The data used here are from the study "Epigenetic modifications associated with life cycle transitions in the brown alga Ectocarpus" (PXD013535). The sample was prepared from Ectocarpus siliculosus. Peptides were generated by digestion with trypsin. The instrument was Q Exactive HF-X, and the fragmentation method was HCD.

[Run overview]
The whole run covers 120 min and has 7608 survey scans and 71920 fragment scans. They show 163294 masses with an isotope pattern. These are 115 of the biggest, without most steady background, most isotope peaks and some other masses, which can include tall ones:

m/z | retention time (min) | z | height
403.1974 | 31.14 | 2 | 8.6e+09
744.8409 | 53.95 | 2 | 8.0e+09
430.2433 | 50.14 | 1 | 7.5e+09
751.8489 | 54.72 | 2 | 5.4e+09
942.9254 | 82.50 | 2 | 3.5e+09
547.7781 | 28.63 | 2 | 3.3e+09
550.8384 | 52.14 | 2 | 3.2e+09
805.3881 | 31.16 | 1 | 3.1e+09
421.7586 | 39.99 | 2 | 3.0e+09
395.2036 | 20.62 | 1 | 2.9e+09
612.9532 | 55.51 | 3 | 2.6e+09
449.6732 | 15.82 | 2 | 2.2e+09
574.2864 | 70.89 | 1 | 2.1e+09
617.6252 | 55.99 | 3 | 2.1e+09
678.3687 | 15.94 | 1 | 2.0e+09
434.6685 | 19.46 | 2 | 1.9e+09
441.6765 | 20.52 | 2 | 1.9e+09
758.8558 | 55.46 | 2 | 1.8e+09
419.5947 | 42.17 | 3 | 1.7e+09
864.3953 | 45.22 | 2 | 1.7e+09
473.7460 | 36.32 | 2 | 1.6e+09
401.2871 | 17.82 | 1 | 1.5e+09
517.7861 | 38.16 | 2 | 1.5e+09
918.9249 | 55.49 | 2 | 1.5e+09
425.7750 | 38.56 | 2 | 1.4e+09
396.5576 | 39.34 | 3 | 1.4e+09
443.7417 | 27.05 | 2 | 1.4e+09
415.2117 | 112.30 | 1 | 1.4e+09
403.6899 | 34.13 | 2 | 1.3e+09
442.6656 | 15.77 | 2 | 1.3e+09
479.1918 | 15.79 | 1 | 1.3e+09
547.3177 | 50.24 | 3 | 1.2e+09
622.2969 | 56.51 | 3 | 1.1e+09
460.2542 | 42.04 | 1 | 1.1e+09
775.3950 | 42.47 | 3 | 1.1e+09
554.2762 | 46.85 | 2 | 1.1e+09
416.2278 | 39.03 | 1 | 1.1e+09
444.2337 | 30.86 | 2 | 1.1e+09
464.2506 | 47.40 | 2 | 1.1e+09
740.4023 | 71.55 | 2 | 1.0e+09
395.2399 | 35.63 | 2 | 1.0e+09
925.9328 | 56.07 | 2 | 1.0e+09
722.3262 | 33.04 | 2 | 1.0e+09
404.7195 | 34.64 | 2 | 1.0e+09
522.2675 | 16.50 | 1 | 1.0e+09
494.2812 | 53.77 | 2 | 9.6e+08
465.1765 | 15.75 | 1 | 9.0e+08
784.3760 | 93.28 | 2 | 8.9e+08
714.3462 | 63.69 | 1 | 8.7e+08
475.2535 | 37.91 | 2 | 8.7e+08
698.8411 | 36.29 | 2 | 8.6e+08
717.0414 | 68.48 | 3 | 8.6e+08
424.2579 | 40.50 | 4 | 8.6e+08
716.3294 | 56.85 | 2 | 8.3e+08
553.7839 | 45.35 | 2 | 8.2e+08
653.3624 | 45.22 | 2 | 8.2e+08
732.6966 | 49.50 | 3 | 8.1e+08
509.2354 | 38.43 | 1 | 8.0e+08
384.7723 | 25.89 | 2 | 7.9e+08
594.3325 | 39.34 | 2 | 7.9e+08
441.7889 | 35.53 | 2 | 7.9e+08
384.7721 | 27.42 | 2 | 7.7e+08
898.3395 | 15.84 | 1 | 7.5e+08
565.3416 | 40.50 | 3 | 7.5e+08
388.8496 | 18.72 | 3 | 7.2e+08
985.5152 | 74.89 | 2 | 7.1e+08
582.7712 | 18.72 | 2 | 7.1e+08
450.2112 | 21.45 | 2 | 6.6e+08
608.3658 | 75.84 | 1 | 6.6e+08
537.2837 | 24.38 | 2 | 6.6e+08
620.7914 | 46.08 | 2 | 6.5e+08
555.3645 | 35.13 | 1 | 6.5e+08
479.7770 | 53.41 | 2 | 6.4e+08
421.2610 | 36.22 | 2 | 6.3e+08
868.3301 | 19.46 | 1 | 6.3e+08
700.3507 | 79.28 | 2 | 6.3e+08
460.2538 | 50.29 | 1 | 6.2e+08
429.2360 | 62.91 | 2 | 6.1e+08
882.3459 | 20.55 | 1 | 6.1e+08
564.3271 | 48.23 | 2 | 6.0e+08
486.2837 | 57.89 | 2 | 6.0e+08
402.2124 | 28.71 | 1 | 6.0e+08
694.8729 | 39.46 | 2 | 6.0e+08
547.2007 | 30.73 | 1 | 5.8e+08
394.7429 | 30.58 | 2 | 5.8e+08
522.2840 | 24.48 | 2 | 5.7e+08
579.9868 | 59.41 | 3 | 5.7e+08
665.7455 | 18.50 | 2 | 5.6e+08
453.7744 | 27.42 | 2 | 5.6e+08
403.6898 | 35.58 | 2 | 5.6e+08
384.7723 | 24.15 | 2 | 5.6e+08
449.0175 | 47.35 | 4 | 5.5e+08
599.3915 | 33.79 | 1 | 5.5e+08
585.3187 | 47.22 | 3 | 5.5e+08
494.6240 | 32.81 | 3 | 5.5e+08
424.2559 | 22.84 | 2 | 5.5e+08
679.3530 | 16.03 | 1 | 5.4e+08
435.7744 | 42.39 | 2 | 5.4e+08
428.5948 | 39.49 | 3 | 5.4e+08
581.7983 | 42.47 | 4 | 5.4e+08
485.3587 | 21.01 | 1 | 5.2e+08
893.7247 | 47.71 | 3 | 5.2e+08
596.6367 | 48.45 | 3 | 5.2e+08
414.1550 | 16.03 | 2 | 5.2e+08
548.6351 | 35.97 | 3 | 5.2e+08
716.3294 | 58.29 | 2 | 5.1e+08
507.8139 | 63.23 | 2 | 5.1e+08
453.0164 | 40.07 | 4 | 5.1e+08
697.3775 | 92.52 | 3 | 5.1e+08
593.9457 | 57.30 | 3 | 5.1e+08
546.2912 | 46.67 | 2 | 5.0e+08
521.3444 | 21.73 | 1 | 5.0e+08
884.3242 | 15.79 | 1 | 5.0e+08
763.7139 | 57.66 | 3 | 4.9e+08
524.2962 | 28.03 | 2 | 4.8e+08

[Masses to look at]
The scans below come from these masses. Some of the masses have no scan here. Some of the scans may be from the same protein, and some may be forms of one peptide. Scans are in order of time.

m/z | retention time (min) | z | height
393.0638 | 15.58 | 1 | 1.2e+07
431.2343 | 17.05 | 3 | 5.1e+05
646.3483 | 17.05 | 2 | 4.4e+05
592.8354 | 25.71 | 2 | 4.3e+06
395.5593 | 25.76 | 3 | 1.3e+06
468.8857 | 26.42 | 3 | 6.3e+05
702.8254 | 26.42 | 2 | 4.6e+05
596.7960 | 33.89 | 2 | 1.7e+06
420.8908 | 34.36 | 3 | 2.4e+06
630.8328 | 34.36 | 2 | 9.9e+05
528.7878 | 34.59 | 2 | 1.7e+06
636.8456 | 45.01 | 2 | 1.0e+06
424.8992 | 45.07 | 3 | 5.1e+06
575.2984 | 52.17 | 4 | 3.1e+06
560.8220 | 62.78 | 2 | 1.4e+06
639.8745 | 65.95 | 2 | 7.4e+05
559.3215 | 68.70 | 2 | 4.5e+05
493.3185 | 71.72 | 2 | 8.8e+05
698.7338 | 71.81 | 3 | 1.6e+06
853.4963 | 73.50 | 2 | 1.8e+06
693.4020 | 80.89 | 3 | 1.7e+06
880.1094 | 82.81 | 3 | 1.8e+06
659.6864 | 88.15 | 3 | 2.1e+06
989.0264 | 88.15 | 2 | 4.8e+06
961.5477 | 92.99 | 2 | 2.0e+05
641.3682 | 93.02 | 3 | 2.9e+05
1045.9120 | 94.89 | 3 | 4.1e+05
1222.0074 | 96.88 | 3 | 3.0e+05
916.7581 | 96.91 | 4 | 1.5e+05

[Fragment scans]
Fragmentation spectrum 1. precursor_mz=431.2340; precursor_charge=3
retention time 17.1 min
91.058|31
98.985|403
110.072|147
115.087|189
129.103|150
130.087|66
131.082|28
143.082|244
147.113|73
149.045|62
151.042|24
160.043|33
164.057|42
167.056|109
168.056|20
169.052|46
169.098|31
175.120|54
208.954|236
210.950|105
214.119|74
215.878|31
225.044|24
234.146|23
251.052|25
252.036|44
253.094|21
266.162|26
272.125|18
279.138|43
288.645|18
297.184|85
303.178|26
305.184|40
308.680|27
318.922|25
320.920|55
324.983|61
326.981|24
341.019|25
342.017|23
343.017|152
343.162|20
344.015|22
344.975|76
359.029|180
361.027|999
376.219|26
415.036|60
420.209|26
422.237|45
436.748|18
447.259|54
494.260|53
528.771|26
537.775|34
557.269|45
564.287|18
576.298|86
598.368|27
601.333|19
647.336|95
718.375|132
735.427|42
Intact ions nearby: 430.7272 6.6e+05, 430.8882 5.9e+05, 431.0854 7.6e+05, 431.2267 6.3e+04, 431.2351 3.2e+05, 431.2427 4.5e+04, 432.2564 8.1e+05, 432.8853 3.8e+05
Best match: LRAGISHHDSAK [highly likely]
From: Mercuric reductase A (Esi_0098_0083, D7G9I3)
Peak labels: imm H (110.07), y1-H2O (129.10), y1-NH3 (130.09), y1 (147.11), y5^2 (279.14), y3 (305.18), y4 (420.21), b8^2 (436.75), b9^2 (494.26), b10-H2O^2 (528.77), b10^2 (537.78), y5 (557.27), b11-H2O^2 (564.29), b6 (598.37), b7 (735.43)

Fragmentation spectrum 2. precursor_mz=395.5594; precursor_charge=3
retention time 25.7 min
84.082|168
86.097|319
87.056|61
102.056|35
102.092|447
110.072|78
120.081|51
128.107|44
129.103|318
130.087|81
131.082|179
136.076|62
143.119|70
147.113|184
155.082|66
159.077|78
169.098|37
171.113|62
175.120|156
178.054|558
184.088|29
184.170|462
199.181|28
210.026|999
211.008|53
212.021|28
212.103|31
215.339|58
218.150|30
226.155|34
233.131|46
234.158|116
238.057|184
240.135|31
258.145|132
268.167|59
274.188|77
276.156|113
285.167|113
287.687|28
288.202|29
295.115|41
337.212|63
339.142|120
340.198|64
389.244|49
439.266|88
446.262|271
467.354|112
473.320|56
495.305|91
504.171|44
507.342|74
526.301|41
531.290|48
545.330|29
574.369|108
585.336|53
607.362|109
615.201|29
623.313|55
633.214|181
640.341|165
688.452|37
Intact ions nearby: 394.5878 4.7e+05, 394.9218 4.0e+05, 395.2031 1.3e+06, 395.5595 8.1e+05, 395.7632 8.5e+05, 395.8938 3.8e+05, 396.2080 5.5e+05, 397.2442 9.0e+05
Best match: KPNVSNVGLEK [almost certain]
From: Mercuric reductase A (Esi_0098_0083, D7G9I3)
Peak labels: imm K-NH3 (84.08), imm L/I (86.10), imm N (87.06), imm E (102.06), y1-H2O (129.10), y1-NH3 (130.09), y1 (147.11), b2 (226.16), y2-H2O (258.15), y2 (276.16), b3 (340.20), y3 (389.24), b4 (439.27), y4 (446.26), b5 (526.30), y5 (545.33), b6-NH3 (623.31), b6 (640.34)

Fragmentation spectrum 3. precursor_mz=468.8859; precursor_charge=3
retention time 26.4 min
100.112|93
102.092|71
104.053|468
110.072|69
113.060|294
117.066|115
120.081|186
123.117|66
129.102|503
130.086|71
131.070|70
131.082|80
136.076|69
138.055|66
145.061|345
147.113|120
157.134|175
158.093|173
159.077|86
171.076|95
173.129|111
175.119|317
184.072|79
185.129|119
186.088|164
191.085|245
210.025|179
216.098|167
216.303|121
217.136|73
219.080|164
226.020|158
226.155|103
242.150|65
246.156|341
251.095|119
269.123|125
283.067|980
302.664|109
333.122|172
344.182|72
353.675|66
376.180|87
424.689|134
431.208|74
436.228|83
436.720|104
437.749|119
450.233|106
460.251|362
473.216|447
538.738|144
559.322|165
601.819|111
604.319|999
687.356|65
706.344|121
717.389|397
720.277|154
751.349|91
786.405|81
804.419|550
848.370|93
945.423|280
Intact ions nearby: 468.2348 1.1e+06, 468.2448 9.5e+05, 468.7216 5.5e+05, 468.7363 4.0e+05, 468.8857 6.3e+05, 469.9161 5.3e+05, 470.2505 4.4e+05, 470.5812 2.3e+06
Best match: SGAIMPKEDDDAR [almost certain]
From: Mercuric reductase A (Esi_0098_0083, D7G9I3)
Peak labels: imm M (104.05), a2 (117.07), b2 (145.06), y1-NH3 (158.09), y1 (175.12), b3 (216.10), int GAI (242.15), y2 (246.16), y7^2 (424.69), y8^2 (473.22), y9^2 (538.74), y6 (720.28), y7 (848.37), y8 (945.42)
Apparently also in the isolation window: NAM[+15.9949]PAFGGR [z=2] - b2 (186.09), b3 (333.12), y4 (436.23), y6 (604.32), y7 (751.35)

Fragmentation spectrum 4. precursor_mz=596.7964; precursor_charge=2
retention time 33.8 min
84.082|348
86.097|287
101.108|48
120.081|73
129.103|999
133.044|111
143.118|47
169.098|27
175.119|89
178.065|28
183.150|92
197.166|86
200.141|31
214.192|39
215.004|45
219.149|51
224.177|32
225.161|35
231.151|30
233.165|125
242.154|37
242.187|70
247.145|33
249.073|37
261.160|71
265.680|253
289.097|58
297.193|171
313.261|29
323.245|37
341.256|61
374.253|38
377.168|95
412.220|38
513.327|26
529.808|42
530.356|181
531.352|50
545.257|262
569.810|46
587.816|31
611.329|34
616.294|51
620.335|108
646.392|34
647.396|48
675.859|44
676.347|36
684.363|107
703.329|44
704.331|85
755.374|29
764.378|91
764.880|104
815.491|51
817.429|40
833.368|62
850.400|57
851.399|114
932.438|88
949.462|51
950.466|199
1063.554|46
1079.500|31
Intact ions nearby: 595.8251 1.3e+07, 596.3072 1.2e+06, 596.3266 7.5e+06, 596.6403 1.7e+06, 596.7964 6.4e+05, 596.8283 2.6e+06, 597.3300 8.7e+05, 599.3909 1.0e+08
Best match: IFVEQDGQEK [highly likely]
From: Mercuric reductase A (Esi_0098_0083, D7G9I3)
Peak labels: imm K-NH3 (84.08), imm L/I (86.10), imm K (101.11), imm F (120.08), y1-H2O (129.10), a2 (233.17), b2 (261.16), y6 (704.33), y7 (833.37), y8 (932.44), y9 (1079.50)

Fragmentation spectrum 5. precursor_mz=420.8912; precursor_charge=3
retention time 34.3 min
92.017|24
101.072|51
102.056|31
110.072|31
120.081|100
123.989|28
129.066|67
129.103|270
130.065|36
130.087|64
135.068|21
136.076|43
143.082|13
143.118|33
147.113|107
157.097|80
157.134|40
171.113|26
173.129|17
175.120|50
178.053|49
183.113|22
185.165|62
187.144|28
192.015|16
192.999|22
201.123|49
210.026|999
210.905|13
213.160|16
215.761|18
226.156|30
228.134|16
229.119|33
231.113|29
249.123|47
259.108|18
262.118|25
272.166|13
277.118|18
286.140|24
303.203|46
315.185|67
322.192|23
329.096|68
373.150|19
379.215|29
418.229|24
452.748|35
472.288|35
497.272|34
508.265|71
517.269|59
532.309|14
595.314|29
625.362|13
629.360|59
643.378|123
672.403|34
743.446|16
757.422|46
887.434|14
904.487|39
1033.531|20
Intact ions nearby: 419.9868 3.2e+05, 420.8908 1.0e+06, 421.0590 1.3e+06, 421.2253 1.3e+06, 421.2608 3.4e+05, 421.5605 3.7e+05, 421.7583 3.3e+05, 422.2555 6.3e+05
Best match: AGVEFNPKDGVK [almost certain]
From: Mercuric reductase A (Esi_0098_0083, D7G9I3)
Peak labels: a2 (101.07), imm E (102.06), imm F (120.08), b2 (129.07), y1-H2O (129.10), y1-NH3 (130.09), y1 (147.11), b3 (228.13), int GVE (286.14), y3 (303.20), y6^2 (322.19), y7^2 (379.22), y4 (418.23), y8^2 (452.75), int PKDGV (497.27), y9-H2O^2 (508.27), y9^2 (517.27), y11^2 (595.31), y6-H2O (625.36), y6 (643.38), y7 (757.42), y8 (904.49), y9 (1033.53)

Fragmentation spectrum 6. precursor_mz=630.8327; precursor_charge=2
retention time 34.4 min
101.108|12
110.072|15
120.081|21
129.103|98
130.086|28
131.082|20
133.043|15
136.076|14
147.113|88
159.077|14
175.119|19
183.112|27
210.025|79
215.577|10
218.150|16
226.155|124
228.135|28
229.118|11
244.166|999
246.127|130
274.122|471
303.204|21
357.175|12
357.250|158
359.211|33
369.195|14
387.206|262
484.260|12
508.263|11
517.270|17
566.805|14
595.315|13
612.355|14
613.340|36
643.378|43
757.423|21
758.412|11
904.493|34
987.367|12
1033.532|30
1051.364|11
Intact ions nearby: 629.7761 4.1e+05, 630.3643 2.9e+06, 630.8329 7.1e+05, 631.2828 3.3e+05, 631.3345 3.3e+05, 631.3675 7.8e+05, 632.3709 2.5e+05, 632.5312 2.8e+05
Same neutral mass as scan 5, at another charge and at about the same time. Recurring here: scan 5's y1, y3, y6, y7, y8, y9, y9^2 and y11^2.
Best match: AGVEFNPKDGVK [highly likely]
From: Mercuric reductase A (Esi_0098_0083, D7G9I3)
Peak labels: imm K (101.11), imm F (120.08), y1-H2O (129.10), y1-NH3 (130.09), y1 (147.11), b3 (228.14), y3 (303.20), b4 (357.18), y9-H2O^2 (508.26), y9^2 (517.27), y10^2 (566.81), y11^2 (595.32), y6 (643.38), y7 (757.42), y8 (904.49), y9 (1033.53)

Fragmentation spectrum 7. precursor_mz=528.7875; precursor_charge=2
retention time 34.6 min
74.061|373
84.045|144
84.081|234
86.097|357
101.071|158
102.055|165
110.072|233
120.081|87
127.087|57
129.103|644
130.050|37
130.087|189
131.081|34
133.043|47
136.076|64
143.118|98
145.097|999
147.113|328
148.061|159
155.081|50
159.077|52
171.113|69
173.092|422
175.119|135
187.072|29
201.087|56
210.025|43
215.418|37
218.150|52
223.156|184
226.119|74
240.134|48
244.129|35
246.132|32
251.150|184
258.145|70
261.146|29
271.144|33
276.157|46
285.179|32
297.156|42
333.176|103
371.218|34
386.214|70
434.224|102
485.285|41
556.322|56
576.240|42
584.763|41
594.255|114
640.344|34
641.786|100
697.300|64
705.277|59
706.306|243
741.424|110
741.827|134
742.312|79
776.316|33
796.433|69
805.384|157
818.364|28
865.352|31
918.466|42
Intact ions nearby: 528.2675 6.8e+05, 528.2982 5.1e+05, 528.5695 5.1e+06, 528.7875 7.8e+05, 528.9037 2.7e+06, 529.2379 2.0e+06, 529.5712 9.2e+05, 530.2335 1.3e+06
Best match: KPNVSNVGLE [about even]
From: Mercuric reductase A (Esi_0098_0083, D7G9I3), if the peptide is right
Peak labels: imm E-H2O (84.05), imm K-NH3 (84.08), imm L/I (86.10), imm E (102.06), y1-H2O (130.05), y1 (148.06), y2 (261.15), b6 (640.34), b8 (796.43)

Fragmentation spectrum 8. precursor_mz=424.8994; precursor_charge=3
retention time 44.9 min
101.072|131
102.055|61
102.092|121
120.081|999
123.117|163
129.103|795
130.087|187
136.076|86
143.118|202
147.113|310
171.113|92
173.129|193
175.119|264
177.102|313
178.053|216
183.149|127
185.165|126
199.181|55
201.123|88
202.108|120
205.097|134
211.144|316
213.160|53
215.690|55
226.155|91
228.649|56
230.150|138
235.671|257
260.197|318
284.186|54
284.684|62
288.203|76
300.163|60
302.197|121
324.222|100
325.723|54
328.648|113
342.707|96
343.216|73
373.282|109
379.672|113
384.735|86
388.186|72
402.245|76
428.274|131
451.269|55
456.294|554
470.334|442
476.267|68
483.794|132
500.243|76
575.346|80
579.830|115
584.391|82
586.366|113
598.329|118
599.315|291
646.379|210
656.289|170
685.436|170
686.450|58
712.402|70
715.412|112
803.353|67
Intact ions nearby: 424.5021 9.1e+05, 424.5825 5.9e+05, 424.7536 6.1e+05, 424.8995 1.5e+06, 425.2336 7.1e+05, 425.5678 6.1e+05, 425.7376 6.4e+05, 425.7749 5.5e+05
Best match: PKEEGDFPLIK [almost certain]
From: Mercuric reductase A (Esi_0098_0083, D7G9I3)
Peak labels: imm E (102.06), imm F (120.08), y1-H2O (129.10), y1-NH3 (130.09), y1 (147.11), b2 (226.16), y4^2 (235.67), y2 (260.20), b6^2 (328.65), y3 (373.28), y4 (470.33), b6 (656.29), b7 (803.35)

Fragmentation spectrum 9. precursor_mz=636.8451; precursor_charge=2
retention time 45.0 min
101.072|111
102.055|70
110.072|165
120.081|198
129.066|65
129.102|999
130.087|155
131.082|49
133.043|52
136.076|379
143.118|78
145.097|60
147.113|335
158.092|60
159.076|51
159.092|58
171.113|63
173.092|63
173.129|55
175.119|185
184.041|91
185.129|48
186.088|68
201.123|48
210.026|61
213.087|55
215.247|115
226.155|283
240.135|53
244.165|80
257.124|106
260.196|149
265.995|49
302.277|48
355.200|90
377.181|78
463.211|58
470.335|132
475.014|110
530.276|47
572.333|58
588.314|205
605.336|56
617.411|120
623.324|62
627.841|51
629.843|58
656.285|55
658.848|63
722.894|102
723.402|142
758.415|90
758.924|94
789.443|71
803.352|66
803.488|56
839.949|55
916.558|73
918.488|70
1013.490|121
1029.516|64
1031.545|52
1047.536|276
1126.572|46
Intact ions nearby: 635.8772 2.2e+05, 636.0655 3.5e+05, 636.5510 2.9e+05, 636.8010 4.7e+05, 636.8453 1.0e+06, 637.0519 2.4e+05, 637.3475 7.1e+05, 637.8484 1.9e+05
Same neutral mass as scan 8, at another charge and at about the same time. Recurring here: scan 8's b2, b6, b7, y1, y2 and y4.
Best match: PKEEGDFPLIK [almost certain]
From: Mercuric reductase A (Esi_0098_0083, D7G9I3)
Peak labels: imm E (102.06), imm F (120.08), y1-H2O (129.10), y1-NH3 (130.09), y1 (147.11), b2 (226.16), y2 (260.20), b3 (355.20), y4 (470.34), y10^2 (588.31), y5 (617.41), prec-H2O^2 (627.84), b6 (656.29), y7 (789.44), b7 (803.35), y8 (918.49), b9 (1013.49), y9-H2O (1029.52), y9 (1047.54), b10 (1126.57)

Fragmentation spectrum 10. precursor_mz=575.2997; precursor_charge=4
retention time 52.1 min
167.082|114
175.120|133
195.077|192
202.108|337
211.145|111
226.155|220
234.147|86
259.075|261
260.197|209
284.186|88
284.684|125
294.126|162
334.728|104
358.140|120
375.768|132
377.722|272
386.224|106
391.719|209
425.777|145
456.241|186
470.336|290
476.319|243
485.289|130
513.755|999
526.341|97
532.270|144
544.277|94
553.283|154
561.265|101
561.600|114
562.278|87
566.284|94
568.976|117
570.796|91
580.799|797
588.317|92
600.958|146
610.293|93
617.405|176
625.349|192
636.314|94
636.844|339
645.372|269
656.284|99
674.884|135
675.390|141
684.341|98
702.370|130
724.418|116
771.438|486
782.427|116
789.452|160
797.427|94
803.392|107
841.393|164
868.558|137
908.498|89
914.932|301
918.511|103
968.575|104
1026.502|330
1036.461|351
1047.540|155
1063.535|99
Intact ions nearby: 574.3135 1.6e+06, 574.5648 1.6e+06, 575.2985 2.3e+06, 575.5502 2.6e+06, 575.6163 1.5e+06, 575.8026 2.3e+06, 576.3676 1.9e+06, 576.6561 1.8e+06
Relative to scan 8, this peptide measures about 1025.49 Da heavier. Recurring here: that scan's y2 and y4. Moved by the same mass, divided by the ion's charge: scan 8's b6^2 to 841.39 (b14^2 here).
Best match: FLRVEHEDPKEEGDFPLIK [almost certain]
From: Mercuric reductase A (Esi_0098_0083, D7G9I3)
Peak labels: int PL (211.15), int PK (226.16), y2 (260.20), y7-H2O^2 (386.22), b6^2 (391.72), b7^2 (456.24), y4 (470.34), b8^2 (513.76), b9-H2O^2 (553.28), b14^3 (561.27), b14^3 M+1 (561.60), b9^2 (562.28), prec-H2O^4 (570.80), y10^2 (588.32), b15^3 (610.29), y5 (617.41), y11^2 (636.84), b5 (645.37), y7-H2O (771.44), b6 (782.43), y7 (789.45), b14^2 (841.39), b15^2 (914.93), b8 (1026.50), y9 (1047.54)

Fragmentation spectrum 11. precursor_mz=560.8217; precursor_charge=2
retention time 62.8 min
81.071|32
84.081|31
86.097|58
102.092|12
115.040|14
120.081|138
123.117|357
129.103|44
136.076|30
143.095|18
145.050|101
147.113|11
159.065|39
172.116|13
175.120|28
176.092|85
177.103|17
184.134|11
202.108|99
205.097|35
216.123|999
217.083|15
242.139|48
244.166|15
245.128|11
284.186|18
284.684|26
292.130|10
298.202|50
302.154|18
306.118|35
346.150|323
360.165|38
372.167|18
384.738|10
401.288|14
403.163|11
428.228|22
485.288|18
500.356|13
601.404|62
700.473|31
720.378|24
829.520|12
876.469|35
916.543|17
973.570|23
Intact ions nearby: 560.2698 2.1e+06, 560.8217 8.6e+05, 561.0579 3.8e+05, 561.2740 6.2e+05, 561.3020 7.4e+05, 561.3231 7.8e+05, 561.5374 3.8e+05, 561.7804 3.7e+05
Best match: FGSEVTVLIR [almost certain]
From: Mercuric reductase A (Esi_0098_0083, D7G9I3)
Peak labels: imm L/I (86.10), imm F (120.08), y1 (175.12), a2 (177.10), b2 (205.10), b3 (292.13), y3 (401.29), b4-H2O (403.16), y4 (500.36), y5 (601.40), y6 (700.47), y7 (829.52), y8 (916.54), y9 (973.57)

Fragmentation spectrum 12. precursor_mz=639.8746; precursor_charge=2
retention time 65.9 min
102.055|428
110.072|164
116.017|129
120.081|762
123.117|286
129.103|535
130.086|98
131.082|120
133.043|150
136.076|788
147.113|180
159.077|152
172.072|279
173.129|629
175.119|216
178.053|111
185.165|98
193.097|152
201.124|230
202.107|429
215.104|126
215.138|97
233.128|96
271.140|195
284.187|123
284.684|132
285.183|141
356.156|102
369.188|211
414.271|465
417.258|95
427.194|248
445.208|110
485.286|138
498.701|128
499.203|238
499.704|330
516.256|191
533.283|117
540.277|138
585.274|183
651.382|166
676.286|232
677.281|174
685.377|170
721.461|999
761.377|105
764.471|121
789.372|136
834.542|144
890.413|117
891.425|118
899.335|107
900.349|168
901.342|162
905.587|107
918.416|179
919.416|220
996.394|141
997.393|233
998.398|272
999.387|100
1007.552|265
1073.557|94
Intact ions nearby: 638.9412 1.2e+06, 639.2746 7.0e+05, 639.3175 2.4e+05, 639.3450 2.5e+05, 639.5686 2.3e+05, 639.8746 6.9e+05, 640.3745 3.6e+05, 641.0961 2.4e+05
Best match: TGGSAALPPIPGLK [highly likely]
From: Mercuric reductase A (Esi_0098_0083, D7G9I3)
Peak labels: y1-H2O (129.10), y1-NH3 (130.09), a2 (131.08), y1 (147.11), b2 (159.08), b5-H2O (356.16), y4 (414.27), b6-H2O (427.19), b6 (445.21), b7-H2O (540.28), y7 (721.46), y8 (834.54), y9 (905.59)

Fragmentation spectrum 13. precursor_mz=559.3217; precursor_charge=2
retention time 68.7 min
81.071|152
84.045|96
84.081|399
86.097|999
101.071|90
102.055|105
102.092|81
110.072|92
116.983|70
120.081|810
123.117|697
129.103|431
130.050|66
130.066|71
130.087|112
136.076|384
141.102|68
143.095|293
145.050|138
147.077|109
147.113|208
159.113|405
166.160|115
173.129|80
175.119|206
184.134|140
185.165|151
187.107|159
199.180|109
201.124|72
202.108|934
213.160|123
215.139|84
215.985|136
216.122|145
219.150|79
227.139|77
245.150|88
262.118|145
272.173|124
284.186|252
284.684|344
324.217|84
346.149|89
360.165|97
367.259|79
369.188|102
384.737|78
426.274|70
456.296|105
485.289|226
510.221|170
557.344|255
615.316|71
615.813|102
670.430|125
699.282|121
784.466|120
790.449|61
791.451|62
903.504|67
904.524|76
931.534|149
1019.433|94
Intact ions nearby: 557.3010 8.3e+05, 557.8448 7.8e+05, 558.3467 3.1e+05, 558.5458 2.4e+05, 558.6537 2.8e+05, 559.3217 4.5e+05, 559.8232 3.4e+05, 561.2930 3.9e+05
Best match: SVFNLTALPR [highly likely]
From: Mercuric reductase A (Esi_0098_0083, D7G9I3)
Peak labels: imm L/I (86.10), imm F (120.08), a2 (159.11), y1 (175.12), b2 (187.11), y2 (272.17), y4 (456.30), y5 (557.34), y6 (670.43), y7 (784.47), y8 (931.53)

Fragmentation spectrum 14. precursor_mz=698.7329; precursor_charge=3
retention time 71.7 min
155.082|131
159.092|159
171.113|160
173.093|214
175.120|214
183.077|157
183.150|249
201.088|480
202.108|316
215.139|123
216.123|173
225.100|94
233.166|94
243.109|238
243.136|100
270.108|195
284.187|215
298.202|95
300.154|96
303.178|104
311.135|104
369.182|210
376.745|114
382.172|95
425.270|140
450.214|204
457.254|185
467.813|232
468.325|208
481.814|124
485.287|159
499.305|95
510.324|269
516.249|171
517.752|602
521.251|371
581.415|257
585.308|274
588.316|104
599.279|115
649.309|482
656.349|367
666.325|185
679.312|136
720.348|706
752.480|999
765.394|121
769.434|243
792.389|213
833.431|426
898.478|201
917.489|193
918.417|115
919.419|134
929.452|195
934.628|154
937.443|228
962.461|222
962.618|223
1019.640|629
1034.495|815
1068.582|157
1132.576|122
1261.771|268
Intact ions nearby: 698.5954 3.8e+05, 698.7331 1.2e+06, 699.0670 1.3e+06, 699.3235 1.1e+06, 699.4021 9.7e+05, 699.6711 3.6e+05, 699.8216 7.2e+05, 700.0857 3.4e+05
Best match: RLVVIGGGPIGLELAQAM[+15.9949]QR [almost certain]
From: Mercuric reductase A (Esi_0098_0083, D7G9I3)
Peak labels: int GP (155.08), int IG (171.11), y1 (175.12), int LE-CO (215.14), int LE (243.14), int GLE (300.15), y2 (303.18), b8^2 (376.75), b9^2 (425.27), y3 (450.21), y4-CH4SO (457.25), b10^2 (481.81), b11^2 (510.32), y4 (521.25), b5 (581.42), y5-CH4SO (585.31), y5 (649.31), y6-CH4SO (656.35), y6 (720.35), b8 (752.48), y7-CH4SO (769.43), y7 (833.43), y8-CH4SO (898.48), a10 (934.63), b10 (962.62), b11 (1019.64), y10-CH4SO (1068.58), y10 (1132.58), b13 (1261.77)

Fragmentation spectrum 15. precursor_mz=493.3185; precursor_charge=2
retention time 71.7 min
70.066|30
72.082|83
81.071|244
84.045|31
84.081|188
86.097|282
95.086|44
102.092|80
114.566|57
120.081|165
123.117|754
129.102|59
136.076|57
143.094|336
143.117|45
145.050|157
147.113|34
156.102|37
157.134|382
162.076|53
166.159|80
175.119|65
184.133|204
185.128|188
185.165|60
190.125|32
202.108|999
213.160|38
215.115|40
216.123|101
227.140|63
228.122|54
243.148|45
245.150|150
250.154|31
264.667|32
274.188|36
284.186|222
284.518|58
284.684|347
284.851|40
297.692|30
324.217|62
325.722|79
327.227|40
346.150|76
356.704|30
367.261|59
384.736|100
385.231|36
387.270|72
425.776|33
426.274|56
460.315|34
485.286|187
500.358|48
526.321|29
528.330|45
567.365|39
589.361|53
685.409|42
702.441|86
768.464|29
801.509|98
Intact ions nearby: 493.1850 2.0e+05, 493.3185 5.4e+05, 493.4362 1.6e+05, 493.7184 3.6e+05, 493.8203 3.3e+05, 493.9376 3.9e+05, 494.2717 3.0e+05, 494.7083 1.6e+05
Best match: AIVLESLLK [almost certain]
From: Mercuric reductase A (Esi_0098_0083, D7G9I3)
Peak labels: imm V (72.08), imm E-H2O (84.05), imm K-NH3 (84.08), imm L/I (86.10), y1-H2O (129.10), y1 (147.11), a2 (157.13), b2 (185.13), y4 (460.32), b5 (526.32), y5 (589.36), y6-NH3 (685.41), y6 (702.44), y7 (801.51)

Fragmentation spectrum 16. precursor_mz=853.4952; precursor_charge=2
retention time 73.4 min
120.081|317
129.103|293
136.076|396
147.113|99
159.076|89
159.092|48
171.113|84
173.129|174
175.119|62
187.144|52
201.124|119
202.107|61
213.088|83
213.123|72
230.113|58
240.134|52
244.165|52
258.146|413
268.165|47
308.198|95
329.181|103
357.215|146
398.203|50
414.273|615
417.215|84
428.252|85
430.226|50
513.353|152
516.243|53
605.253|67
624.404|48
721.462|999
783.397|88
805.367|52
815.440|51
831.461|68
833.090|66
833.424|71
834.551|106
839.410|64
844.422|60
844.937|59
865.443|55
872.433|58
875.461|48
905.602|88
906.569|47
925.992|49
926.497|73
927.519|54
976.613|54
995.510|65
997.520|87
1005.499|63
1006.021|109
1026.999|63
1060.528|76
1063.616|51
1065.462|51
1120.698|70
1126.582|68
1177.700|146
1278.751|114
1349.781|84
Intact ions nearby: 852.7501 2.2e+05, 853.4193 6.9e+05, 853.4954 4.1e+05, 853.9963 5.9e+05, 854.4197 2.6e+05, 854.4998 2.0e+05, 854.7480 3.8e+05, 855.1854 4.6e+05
Compared with scan 12, this peptide measures about 427.24 Da heavier. The peaks in common include scan 12's y1, y4, y7 and y8.
Best match: SAVVATGGSAALPPIPGLK [almost certain]
From: Mercuric reductase A (Esi_0098_0083, D7G9I3)
Peak labels: y1-H2O (129.10), y1 (147.11), b2 (159.08), int AV (171.11), int ATG (230.11), b3-H2O (240.13), b3 (258.15), int IPG (268.17), int LPP (308.20), int VATG (329.18), b4 (357.22), y4 (414.27), b5 (428.25), y6 (624.40), y7 (721.46), b10-H2O (783.40), y8 (834.55), y10 (976.61), y13 (1177.70), y14 (1278.75), y15 (1349.78)

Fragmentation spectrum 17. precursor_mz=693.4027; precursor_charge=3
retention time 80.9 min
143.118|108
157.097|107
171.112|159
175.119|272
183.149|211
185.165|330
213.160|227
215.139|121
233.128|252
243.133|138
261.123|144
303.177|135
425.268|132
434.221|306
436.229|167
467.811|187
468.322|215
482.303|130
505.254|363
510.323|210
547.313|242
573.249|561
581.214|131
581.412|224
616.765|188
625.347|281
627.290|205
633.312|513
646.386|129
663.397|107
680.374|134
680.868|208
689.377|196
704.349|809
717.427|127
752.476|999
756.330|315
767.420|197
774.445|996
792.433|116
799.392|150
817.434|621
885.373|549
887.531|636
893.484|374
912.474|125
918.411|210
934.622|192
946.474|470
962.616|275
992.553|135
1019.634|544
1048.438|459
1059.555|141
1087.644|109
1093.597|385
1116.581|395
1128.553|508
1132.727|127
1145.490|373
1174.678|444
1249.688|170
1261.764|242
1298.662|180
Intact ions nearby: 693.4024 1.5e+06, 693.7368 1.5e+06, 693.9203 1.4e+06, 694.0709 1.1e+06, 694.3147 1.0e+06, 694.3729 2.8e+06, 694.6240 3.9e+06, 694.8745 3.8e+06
Relative to scan 14, the neutral mass is about 15.99 Da lighter. Recurring here: that scan's b8, b9^2, b10, b11, b11^2, b13, y1 and y2. Moved by the same mass: scan 14's y3 to 434.22, y4 to 505.25, y5 to 633.31, y6 to 704.35, y7 to 817.43.
Best match: RLVVIGGGPIGLELAQAMQR [almost certain]
From: Mercuric reductase A (Esi_0098_0083, D7G9I3)
Peak labels: y1 (175.12), y2 (303.18), b9^2 (425.27), y3 (434.22), y4 (505.25), b11^2 (510.32), b5 (581.41), y5 (633.31), y6 (704.35), b8 (752.48), y7 (817.43), a10 (934.62), y8 (946.47), b10 (962.62), b11 (1019.63), y9 (1059.56), y10 (1116.58), b12 (1132.73), b13 (1261.76)
Apparently also in the isolation window: LDDVREALSEIGVQGVTVTEVKGFGR [z=4] - y4 (436.23), y6 (663.40), y7 (792.43), b7 (799.39), y8 (893.48), b8 (912.47), y9 (992.55), y10 (1093.60), b10 (1128.55), y12 (1249.69), b12 (1298.66)

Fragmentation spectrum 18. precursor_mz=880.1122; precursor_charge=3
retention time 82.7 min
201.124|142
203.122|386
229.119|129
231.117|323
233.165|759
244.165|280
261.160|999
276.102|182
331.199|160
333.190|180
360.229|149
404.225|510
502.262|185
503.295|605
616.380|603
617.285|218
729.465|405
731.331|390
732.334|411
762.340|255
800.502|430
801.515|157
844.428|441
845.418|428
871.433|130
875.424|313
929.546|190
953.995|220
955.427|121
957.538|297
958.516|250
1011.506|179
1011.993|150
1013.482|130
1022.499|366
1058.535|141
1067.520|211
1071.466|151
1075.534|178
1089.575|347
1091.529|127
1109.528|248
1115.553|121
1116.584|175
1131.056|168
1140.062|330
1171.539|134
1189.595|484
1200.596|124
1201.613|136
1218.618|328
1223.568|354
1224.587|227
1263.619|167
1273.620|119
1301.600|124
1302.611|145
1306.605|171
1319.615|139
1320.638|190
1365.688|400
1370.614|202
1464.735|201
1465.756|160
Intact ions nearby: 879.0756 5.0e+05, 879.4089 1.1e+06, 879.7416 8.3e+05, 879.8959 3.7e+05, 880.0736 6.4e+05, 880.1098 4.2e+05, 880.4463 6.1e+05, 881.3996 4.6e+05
Best match: IFVEQDGQEKVFEC[+57.0215]EALLVATGR [almost certain]
From: Mercuric reductase A (Esi_0098_0083, D7G9I3)
Peak labels: int VE-CO (201.12), int VE (229.12), a2 (233.17), b2 (261.16), y3 (333.19), b3 (360.23), y4 (404.23), y5 (503.30), y6 (616.38), y7 (729.47), y8 (800.50), y9 (929.55), y17^2 (954.00), y18^2 (1011.51), y19^2 (1075.53), y10 (1089.58), y20-H2O^2 (1131.06), y20^2 (1140.06), y21^2 (1189.60), y11 (1218.62), y12 (1365.69)

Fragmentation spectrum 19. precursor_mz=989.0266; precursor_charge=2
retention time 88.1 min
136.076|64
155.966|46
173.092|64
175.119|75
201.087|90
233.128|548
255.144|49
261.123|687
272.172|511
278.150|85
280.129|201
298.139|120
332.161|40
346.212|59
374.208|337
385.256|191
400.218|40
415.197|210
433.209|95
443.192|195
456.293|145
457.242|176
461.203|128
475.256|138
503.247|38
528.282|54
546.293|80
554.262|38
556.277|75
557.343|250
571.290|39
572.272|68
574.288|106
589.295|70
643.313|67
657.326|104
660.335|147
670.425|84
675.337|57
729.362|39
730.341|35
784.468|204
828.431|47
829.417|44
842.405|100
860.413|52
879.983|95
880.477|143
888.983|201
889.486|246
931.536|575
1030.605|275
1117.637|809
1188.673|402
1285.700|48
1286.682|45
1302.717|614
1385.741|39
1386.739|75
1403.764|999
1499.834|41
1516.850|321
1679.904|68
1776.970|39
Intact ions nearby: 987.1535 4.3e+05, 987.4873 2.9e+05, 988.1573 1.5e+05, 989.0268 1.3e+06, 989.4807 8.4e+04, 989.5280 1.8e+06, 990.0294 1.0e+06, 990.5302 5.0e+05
Against scan 13, this peptide measures about 859.41 Da heavier. Recurring here: scan 13's y1, y2, y4, y5, y6, y7 and y8.
Best match: EAPYLTNASVFNLTALPR [almost certain]
From: Mercuric reductase A (Esi_0098_0083, D7G9I3)
Peak labels: imm Y (136.08), a2 (173.09), y1 (175.12), b2 (201.09), int PY-CO (233.13), y2-NH3 (255.14), int PY (261.12), y2 (272.17), b3-H2O (280.13), b3 (298.14), int APY (332.16), int PYL (374.21), y3 (385.26), int LTNA (400.22), a4 (433.21), b4-H2O (443.19), y4 (456.29), b4 (461.20), int PYLT (475.26), a5 (546.29), b5-H2O (556.28), y5 (557.34), b5 (574.29), int PYLTN (589.30), b6-H2O (657.33), int PYLTNA (660.34), y6 (670.43), b6 (675.34), y7 (784.47), b8-H2O (842.41), b8 (860.41), y16-H2O^2 (879.98), y16-NH3^2 (880.48), y16^2 (888.98), y16^2 M+1 (889.49), y8 (931.54), y9 (1030.61), y10 (1117.64), y11 (1188.67), y12-NH3 (1285.70), y12 (1302.72), y13-NH3 (1386.74), y13 (1403.76), y14-NH3 (1499.83), y14 (1516.85), y15 (1679.90), y16 (1776.97)

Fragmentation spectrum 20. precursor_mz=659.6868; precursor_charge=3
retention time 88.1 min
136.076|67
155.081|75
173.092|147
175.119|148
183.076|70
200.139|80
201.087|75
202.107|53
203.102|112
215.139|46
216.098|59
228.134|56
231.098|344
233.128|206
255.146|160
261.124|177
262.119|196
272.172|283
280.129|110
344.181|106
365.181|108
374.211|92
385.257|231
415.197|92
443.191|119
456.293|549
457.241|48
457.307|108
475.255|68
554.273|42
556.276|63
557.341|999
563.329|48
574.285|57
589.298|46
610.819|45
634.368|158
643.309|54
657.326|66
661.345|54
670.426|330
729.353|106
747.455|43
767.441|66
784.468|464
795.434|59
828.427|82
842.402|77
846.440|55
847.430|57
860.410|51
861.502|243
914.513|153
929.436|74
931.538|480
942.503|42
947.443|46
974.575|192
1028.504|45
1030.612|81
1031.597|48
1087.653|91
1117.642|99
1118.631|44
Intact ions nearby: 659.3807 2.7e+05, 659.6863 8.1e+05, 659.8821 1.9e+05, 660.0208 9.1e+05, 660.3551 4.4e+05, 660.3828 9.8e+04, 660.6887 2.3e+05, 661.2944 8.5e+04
Same neutral mass as scan 19, in a different charge state and at about the same time. The peaks in common include scan 19's y3, y4, y5, y6, y7, y8, y9 and y10.
Best match: EAPYLTNASVFNLTALPR [almost certain]
From: Mercuric reductase A (Esi_0098_0083, D7G9I3)
Peak labels: imm Y (136.08), a2 (173.09), y1 (175.12), b2-H2O (183.08), int NL-CO (200.14), b2 (201.09), int LT (215.14), int TN (216.10), int NL (228.13), int PY-CO (233.13), y2-NH3 (255.15), int PY (261.12), int FN (262.12), y2 (272.17), b3-H2O (280.13), int PYL (374.21), y3 (385.26), b4-H2O (443.19), y4 (456.29), int PYLT (475.26), b5-H2O (556.28), y5 (557.34), b5 (574.29), int PYLTN (589.30), b6-H2O (657.33), y6 (670.43), y7-NH3 (767.44), y7 (784.47), b8-H2O (842.40), b8 (860.41), y8-NH3 (914.51), b9-H2O (929.44), y8 (931.54), b9 (947.44), b10-H2O (1028.50), y9 (1030.61), y10 (1117.64)
Apparently also in the isolation window: TEILNLAQIFR [z=2] - b2 (231.10), b3 (344.18), y4 (563.33), y5 (634.37), y6 (747.46), y8 (974.58)

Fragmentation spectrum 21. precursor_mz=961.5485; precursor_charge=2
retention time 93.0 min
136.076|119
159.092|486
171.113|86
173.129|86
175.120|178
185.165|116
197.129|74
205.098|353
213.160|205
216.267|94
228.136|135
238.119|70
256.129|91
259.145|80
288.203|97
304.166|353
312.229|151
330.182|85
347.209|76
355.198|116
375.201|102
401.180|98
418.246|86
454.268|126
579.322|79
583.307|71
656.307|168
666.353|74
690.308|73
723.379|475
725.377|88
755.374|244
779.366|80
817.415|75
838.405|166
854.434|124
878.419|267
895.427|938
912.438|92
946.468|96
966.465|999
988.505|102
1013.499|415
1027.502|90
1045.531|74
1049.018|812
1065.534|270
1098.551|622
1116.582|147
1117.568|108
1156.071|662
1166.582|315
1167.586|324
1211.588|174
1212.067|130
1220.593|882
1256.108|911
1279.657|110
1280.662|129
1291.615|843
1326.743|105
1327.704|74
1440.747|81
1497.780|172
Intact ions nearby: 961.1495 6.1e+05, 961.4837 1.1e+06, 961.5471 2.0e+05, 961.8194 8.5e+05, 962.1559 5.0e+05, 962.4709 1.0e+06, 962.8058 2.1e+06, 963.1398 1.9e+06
Relative to scan 17, this peptide measures about 156.10 Da lighter. Shared peaks include scan 17's y1, y8 and y10.
Best match: LVVIGGGPIGLELAQAMQR [highly likely]
From: Mercuric reductase A (Esi_0098_0083, D7G9I3)
Peak labels: y1 (175.12), a2 (185.17), b2 (213.16), b3 (312.23), y8 (946.47), y10-H2O (1098.55), y10 (1116.58), y12 (1326.74), y14 (1440.75), y15 (1497.78)

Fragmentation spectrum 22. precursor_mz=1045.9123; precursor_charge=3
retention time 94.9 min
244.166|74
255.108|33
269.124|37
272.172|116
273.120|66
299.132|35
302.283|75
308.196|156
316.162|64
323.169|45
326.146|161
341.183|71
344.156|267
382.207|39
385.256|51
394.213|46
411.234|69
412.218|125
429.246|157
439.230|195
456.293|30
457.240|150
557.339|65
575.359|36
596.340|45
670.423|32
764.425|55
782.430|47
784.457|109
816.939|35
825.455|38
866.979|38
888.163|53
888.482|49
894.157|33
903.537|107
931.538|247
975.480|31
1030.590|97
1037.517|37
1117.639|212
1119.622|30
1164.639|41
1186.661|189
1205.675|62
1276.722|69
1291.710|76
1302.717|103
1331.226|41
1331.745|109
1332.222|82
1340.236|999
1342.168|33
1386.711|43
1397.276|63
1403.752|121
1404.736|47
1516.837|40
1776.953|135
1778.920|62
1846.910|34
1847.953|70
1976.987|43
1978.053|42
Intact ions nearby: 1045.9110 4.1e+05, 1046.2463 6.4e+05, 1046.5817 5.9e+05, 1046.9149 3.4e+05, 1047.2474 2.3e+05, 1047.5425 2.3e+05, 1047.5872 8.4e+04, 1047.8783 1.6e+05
Relative to scan 19, the neutral mass is about 1158.68 Da heavier. The peaks in common include scan 19's y7, y8, y9, y10, y12, y13, y14 and y16.
Best match: GGSAALPPIPGLKEAPYLTNASVFNLTALPR [almost certain]
From: Mercuric reductase A (Esi_0098_0083, D7G9I3)
Peak labels: b4-H2O (255.11), y2 (272.17), b4 (273.12), int LPP (308.20), a5 (316.16), b5-H2O (326.15), b5 (344.16), y3 (385.26), a6 (429.25), b6-H2O (439.23), y4 (456.29), b6 (457.24), y5 (557.34), int PGLKEA (596.34), y6 (670.42), b9 (764.43), y7 (784.46), b18^2 (866.98), y8 (931.54), y9 (1030.59), y10 (1117.64), y22^2 (1186.66), y24^2 (1291.71), y12 (1302.72), y25-H2O^2 (1331.23), y25-NH3^2 (1331.75), b27-NH3^2 (1332.22), y25^2 (1340.24), y13-NH3 (1386.71), y13 (1403.75), y14 (1516.84), y16 (1776.95)

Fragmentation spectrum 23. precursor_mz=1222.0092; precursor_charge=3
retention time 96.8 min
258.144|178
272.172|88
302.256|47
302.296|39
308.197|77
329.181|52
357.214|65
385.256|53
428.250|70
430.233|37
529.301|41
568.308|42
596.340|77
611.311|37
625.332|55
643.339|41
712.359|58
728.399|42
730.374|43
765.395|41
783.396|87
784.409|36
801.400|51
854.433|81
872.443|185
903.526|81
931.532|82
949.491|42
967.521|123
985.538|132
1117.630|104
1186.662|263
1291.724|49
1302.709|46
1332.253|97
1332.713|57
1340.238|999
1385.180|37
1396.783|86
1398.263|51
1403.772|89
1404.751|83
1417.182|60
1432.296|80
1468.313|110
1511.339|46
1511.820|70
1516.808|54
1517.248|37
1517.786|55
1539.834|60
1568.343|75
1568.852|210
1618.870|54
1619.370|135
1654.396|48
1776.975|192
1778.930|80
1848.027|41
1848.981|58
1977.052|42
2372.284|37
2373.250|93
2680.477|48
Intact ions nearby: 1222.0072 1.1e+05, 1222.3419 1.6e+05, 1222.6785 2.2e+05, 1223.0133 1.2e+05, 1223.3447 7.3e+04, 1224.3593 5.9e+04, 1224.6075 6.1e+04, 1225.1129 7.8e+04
Compared with scan 22, the neutral mass is about 528.29 Da heavier. The peaks in common include scan 22's y8, y10, y12, y13, y16, y22^2, y24^2 and y25^2. Shifted by that mass: that scan's b4 to 801.40 (b10 here), b5 to 872.44 (b11 here), b6 to 985.54 (b12 here).
Best match: SAVVATGGSAALPPIPGLKEAPYLTNASVFNLTALPR [almost certain]
From: Mercuric reductase A (Esi_0098_0083, D7G9I3)
Peak labels: b3 (258.14), y2 (272.17), int LPP (308.20), int KEA (329.18), b4 (357.21), y3 (385.26), b5 (428.25), b6 (529.30), b7-H2O (568.31), int PGLKEA (596.34), b8-H2O (625.33), b8 (643.34), b9-H2O (712.36), b9 (730.37), b10-H2O (783.40), b10 (801.40), b11-H2O (854.43), b11 (872.44), y8 (931.53), b12-H2O (967.52), b12 (985.54), y10 (1117.63), y22^2 (1186.66), y24^2 (1291.72), y12 (1302.71), y25^2 (1340.24), y26^2 (1396.78), y13 (1403.77), y27^2 (1432.30), y29^2 (1511.34), y30^2 (1539.83), y31^2 (1568.34), y31^2 M+1 (1568.85), y32^2 (1618.87), y32^2 M+1 (1619.37), y33^2 (1654.40), y16 (1776.98), y17 (1848.03), y18 (1977.05), y22 (2372.28)

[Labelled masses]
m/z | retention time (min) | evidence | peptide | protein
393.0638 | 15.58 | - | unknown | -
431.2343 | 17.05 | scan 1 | LRAGISHHDSAK | Mercuric reductase A (D7G9I3)
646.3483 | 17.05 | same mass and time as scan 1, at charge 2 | LRAGISHHDSAK | Mercuric reductase A (D7G9I3)
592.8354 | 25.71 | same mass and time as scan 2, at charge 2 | KPNVSNVGLEK | Mercuric reductase A (D7G9I3)
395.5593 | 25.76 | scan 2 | KPNVSNVGLEK | Mercuric reductase A (D7G9I3)
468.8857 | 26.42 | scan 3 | SGAIMPKEDDDAR | Mercuric reductase A (D7G9I3)
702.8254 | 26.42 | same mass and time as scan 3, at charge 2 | SGAIMPKEDDDAR | Mercuric reductase A (D7G9I3)
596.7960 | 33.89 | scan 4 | IFVEQDGQEK | Mercuric reductase A (D7G9I3)
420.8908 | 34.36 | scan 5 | AGVEFNPKDGVK | Mercuric reductase A (D7G9I3)
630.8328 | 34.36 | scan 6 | AGVEFNPKDGVK | Mercuric reductase A (D7G9I3)
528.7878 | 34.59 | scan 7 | KPNVSNVGLE (only a guess) | Mercuric reductase A (D7G9I3), if the peptide is right
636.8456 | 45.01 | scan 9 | PKEEGDFPLIK | Mercuric reductase A (D7G9I3)
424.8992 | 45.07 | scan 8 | PKEEGDFPLIK | Mercuric reductase A (D7G9I3)
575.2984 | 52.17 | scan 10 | FLRVEHEDPKEEGDFPLIK | Mercuric reductase A (D7G9I3)
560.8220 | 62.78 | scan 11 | FGSEVTVLIR | Mercuric reductase A (D7G9I3)
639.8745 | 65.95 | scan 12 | TGGSAALPPIPGLK | Mercuric reductase A (D7G9I3)
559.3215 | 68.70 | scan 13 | SVFNLTALPR | Mercuric reductase A (D7G9I3)
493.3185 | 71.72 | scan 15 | AIVLESLLK | Mercuric reductase A (D7G9I3)
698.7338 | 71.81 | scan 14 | RLVVIGGGPIGLELAQAM[+15.9949]QR | Mercuric reductase A (D7G9I3)
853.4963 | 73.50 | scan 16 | SAVVATGGSAALPPIPGLK | Mercuric reductase A (D7G9I3)
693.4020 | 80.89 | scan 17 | RLVVIGGGPIGLELAQAMQR | Mercuric reductase A (D7G9I3)
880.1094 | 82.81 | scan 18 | IFVEQDGQEKVFEC[+57.0215]EALLVATGR | Mercuric reductase A (D7G9I3)
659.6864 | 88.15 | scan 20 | EAPYLTNASVFNLTALPR | Mercuric reductase A (D7G9I3)
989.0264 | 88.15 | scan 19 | EAPYLTNASVFNLTALPR | Mercuric reductase A (D7G9I3)
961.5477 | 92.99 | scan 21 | LVVIGGGPIGLELAQAMQR | Mercuric reductase A (D7G9I3)
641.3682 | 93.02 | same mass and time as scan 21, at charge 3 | LVVIGGGPIGLELAQAMQR | Mercuric reductase A (D7G9I3)
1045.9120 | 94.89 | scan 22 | GGSAALPPIPGLKEAPYLTNASVFNLTALPR | Mercuric reductase A (D7G9I3)
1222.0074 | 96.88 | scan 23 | SAVVATGGSAALPPIPGLKEAPYLTNASVFNLTALPR | Mercuric reductase A (D7G9I3)
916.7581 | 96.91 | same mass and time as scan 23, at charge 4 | SAVVATGGSAALPPIPGLKEAPYLTNASVFNLTALPR | Mercuric reductase A (D7G9I3)

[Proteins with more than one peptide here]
- Scans 1, 2, 3, 4, 5, 6, 8, 9, 10, 11, 12, 13, 14, 15, 16, 17, 18, 19, 20, 21, 22 and 23: 18 peptides of Mercuric reductase A (Esi_0098_0083, D7G9I3). These scans cover residues 7-18, 51-139 and 150-214 of its 399 residues. Scan 7 may belong here too.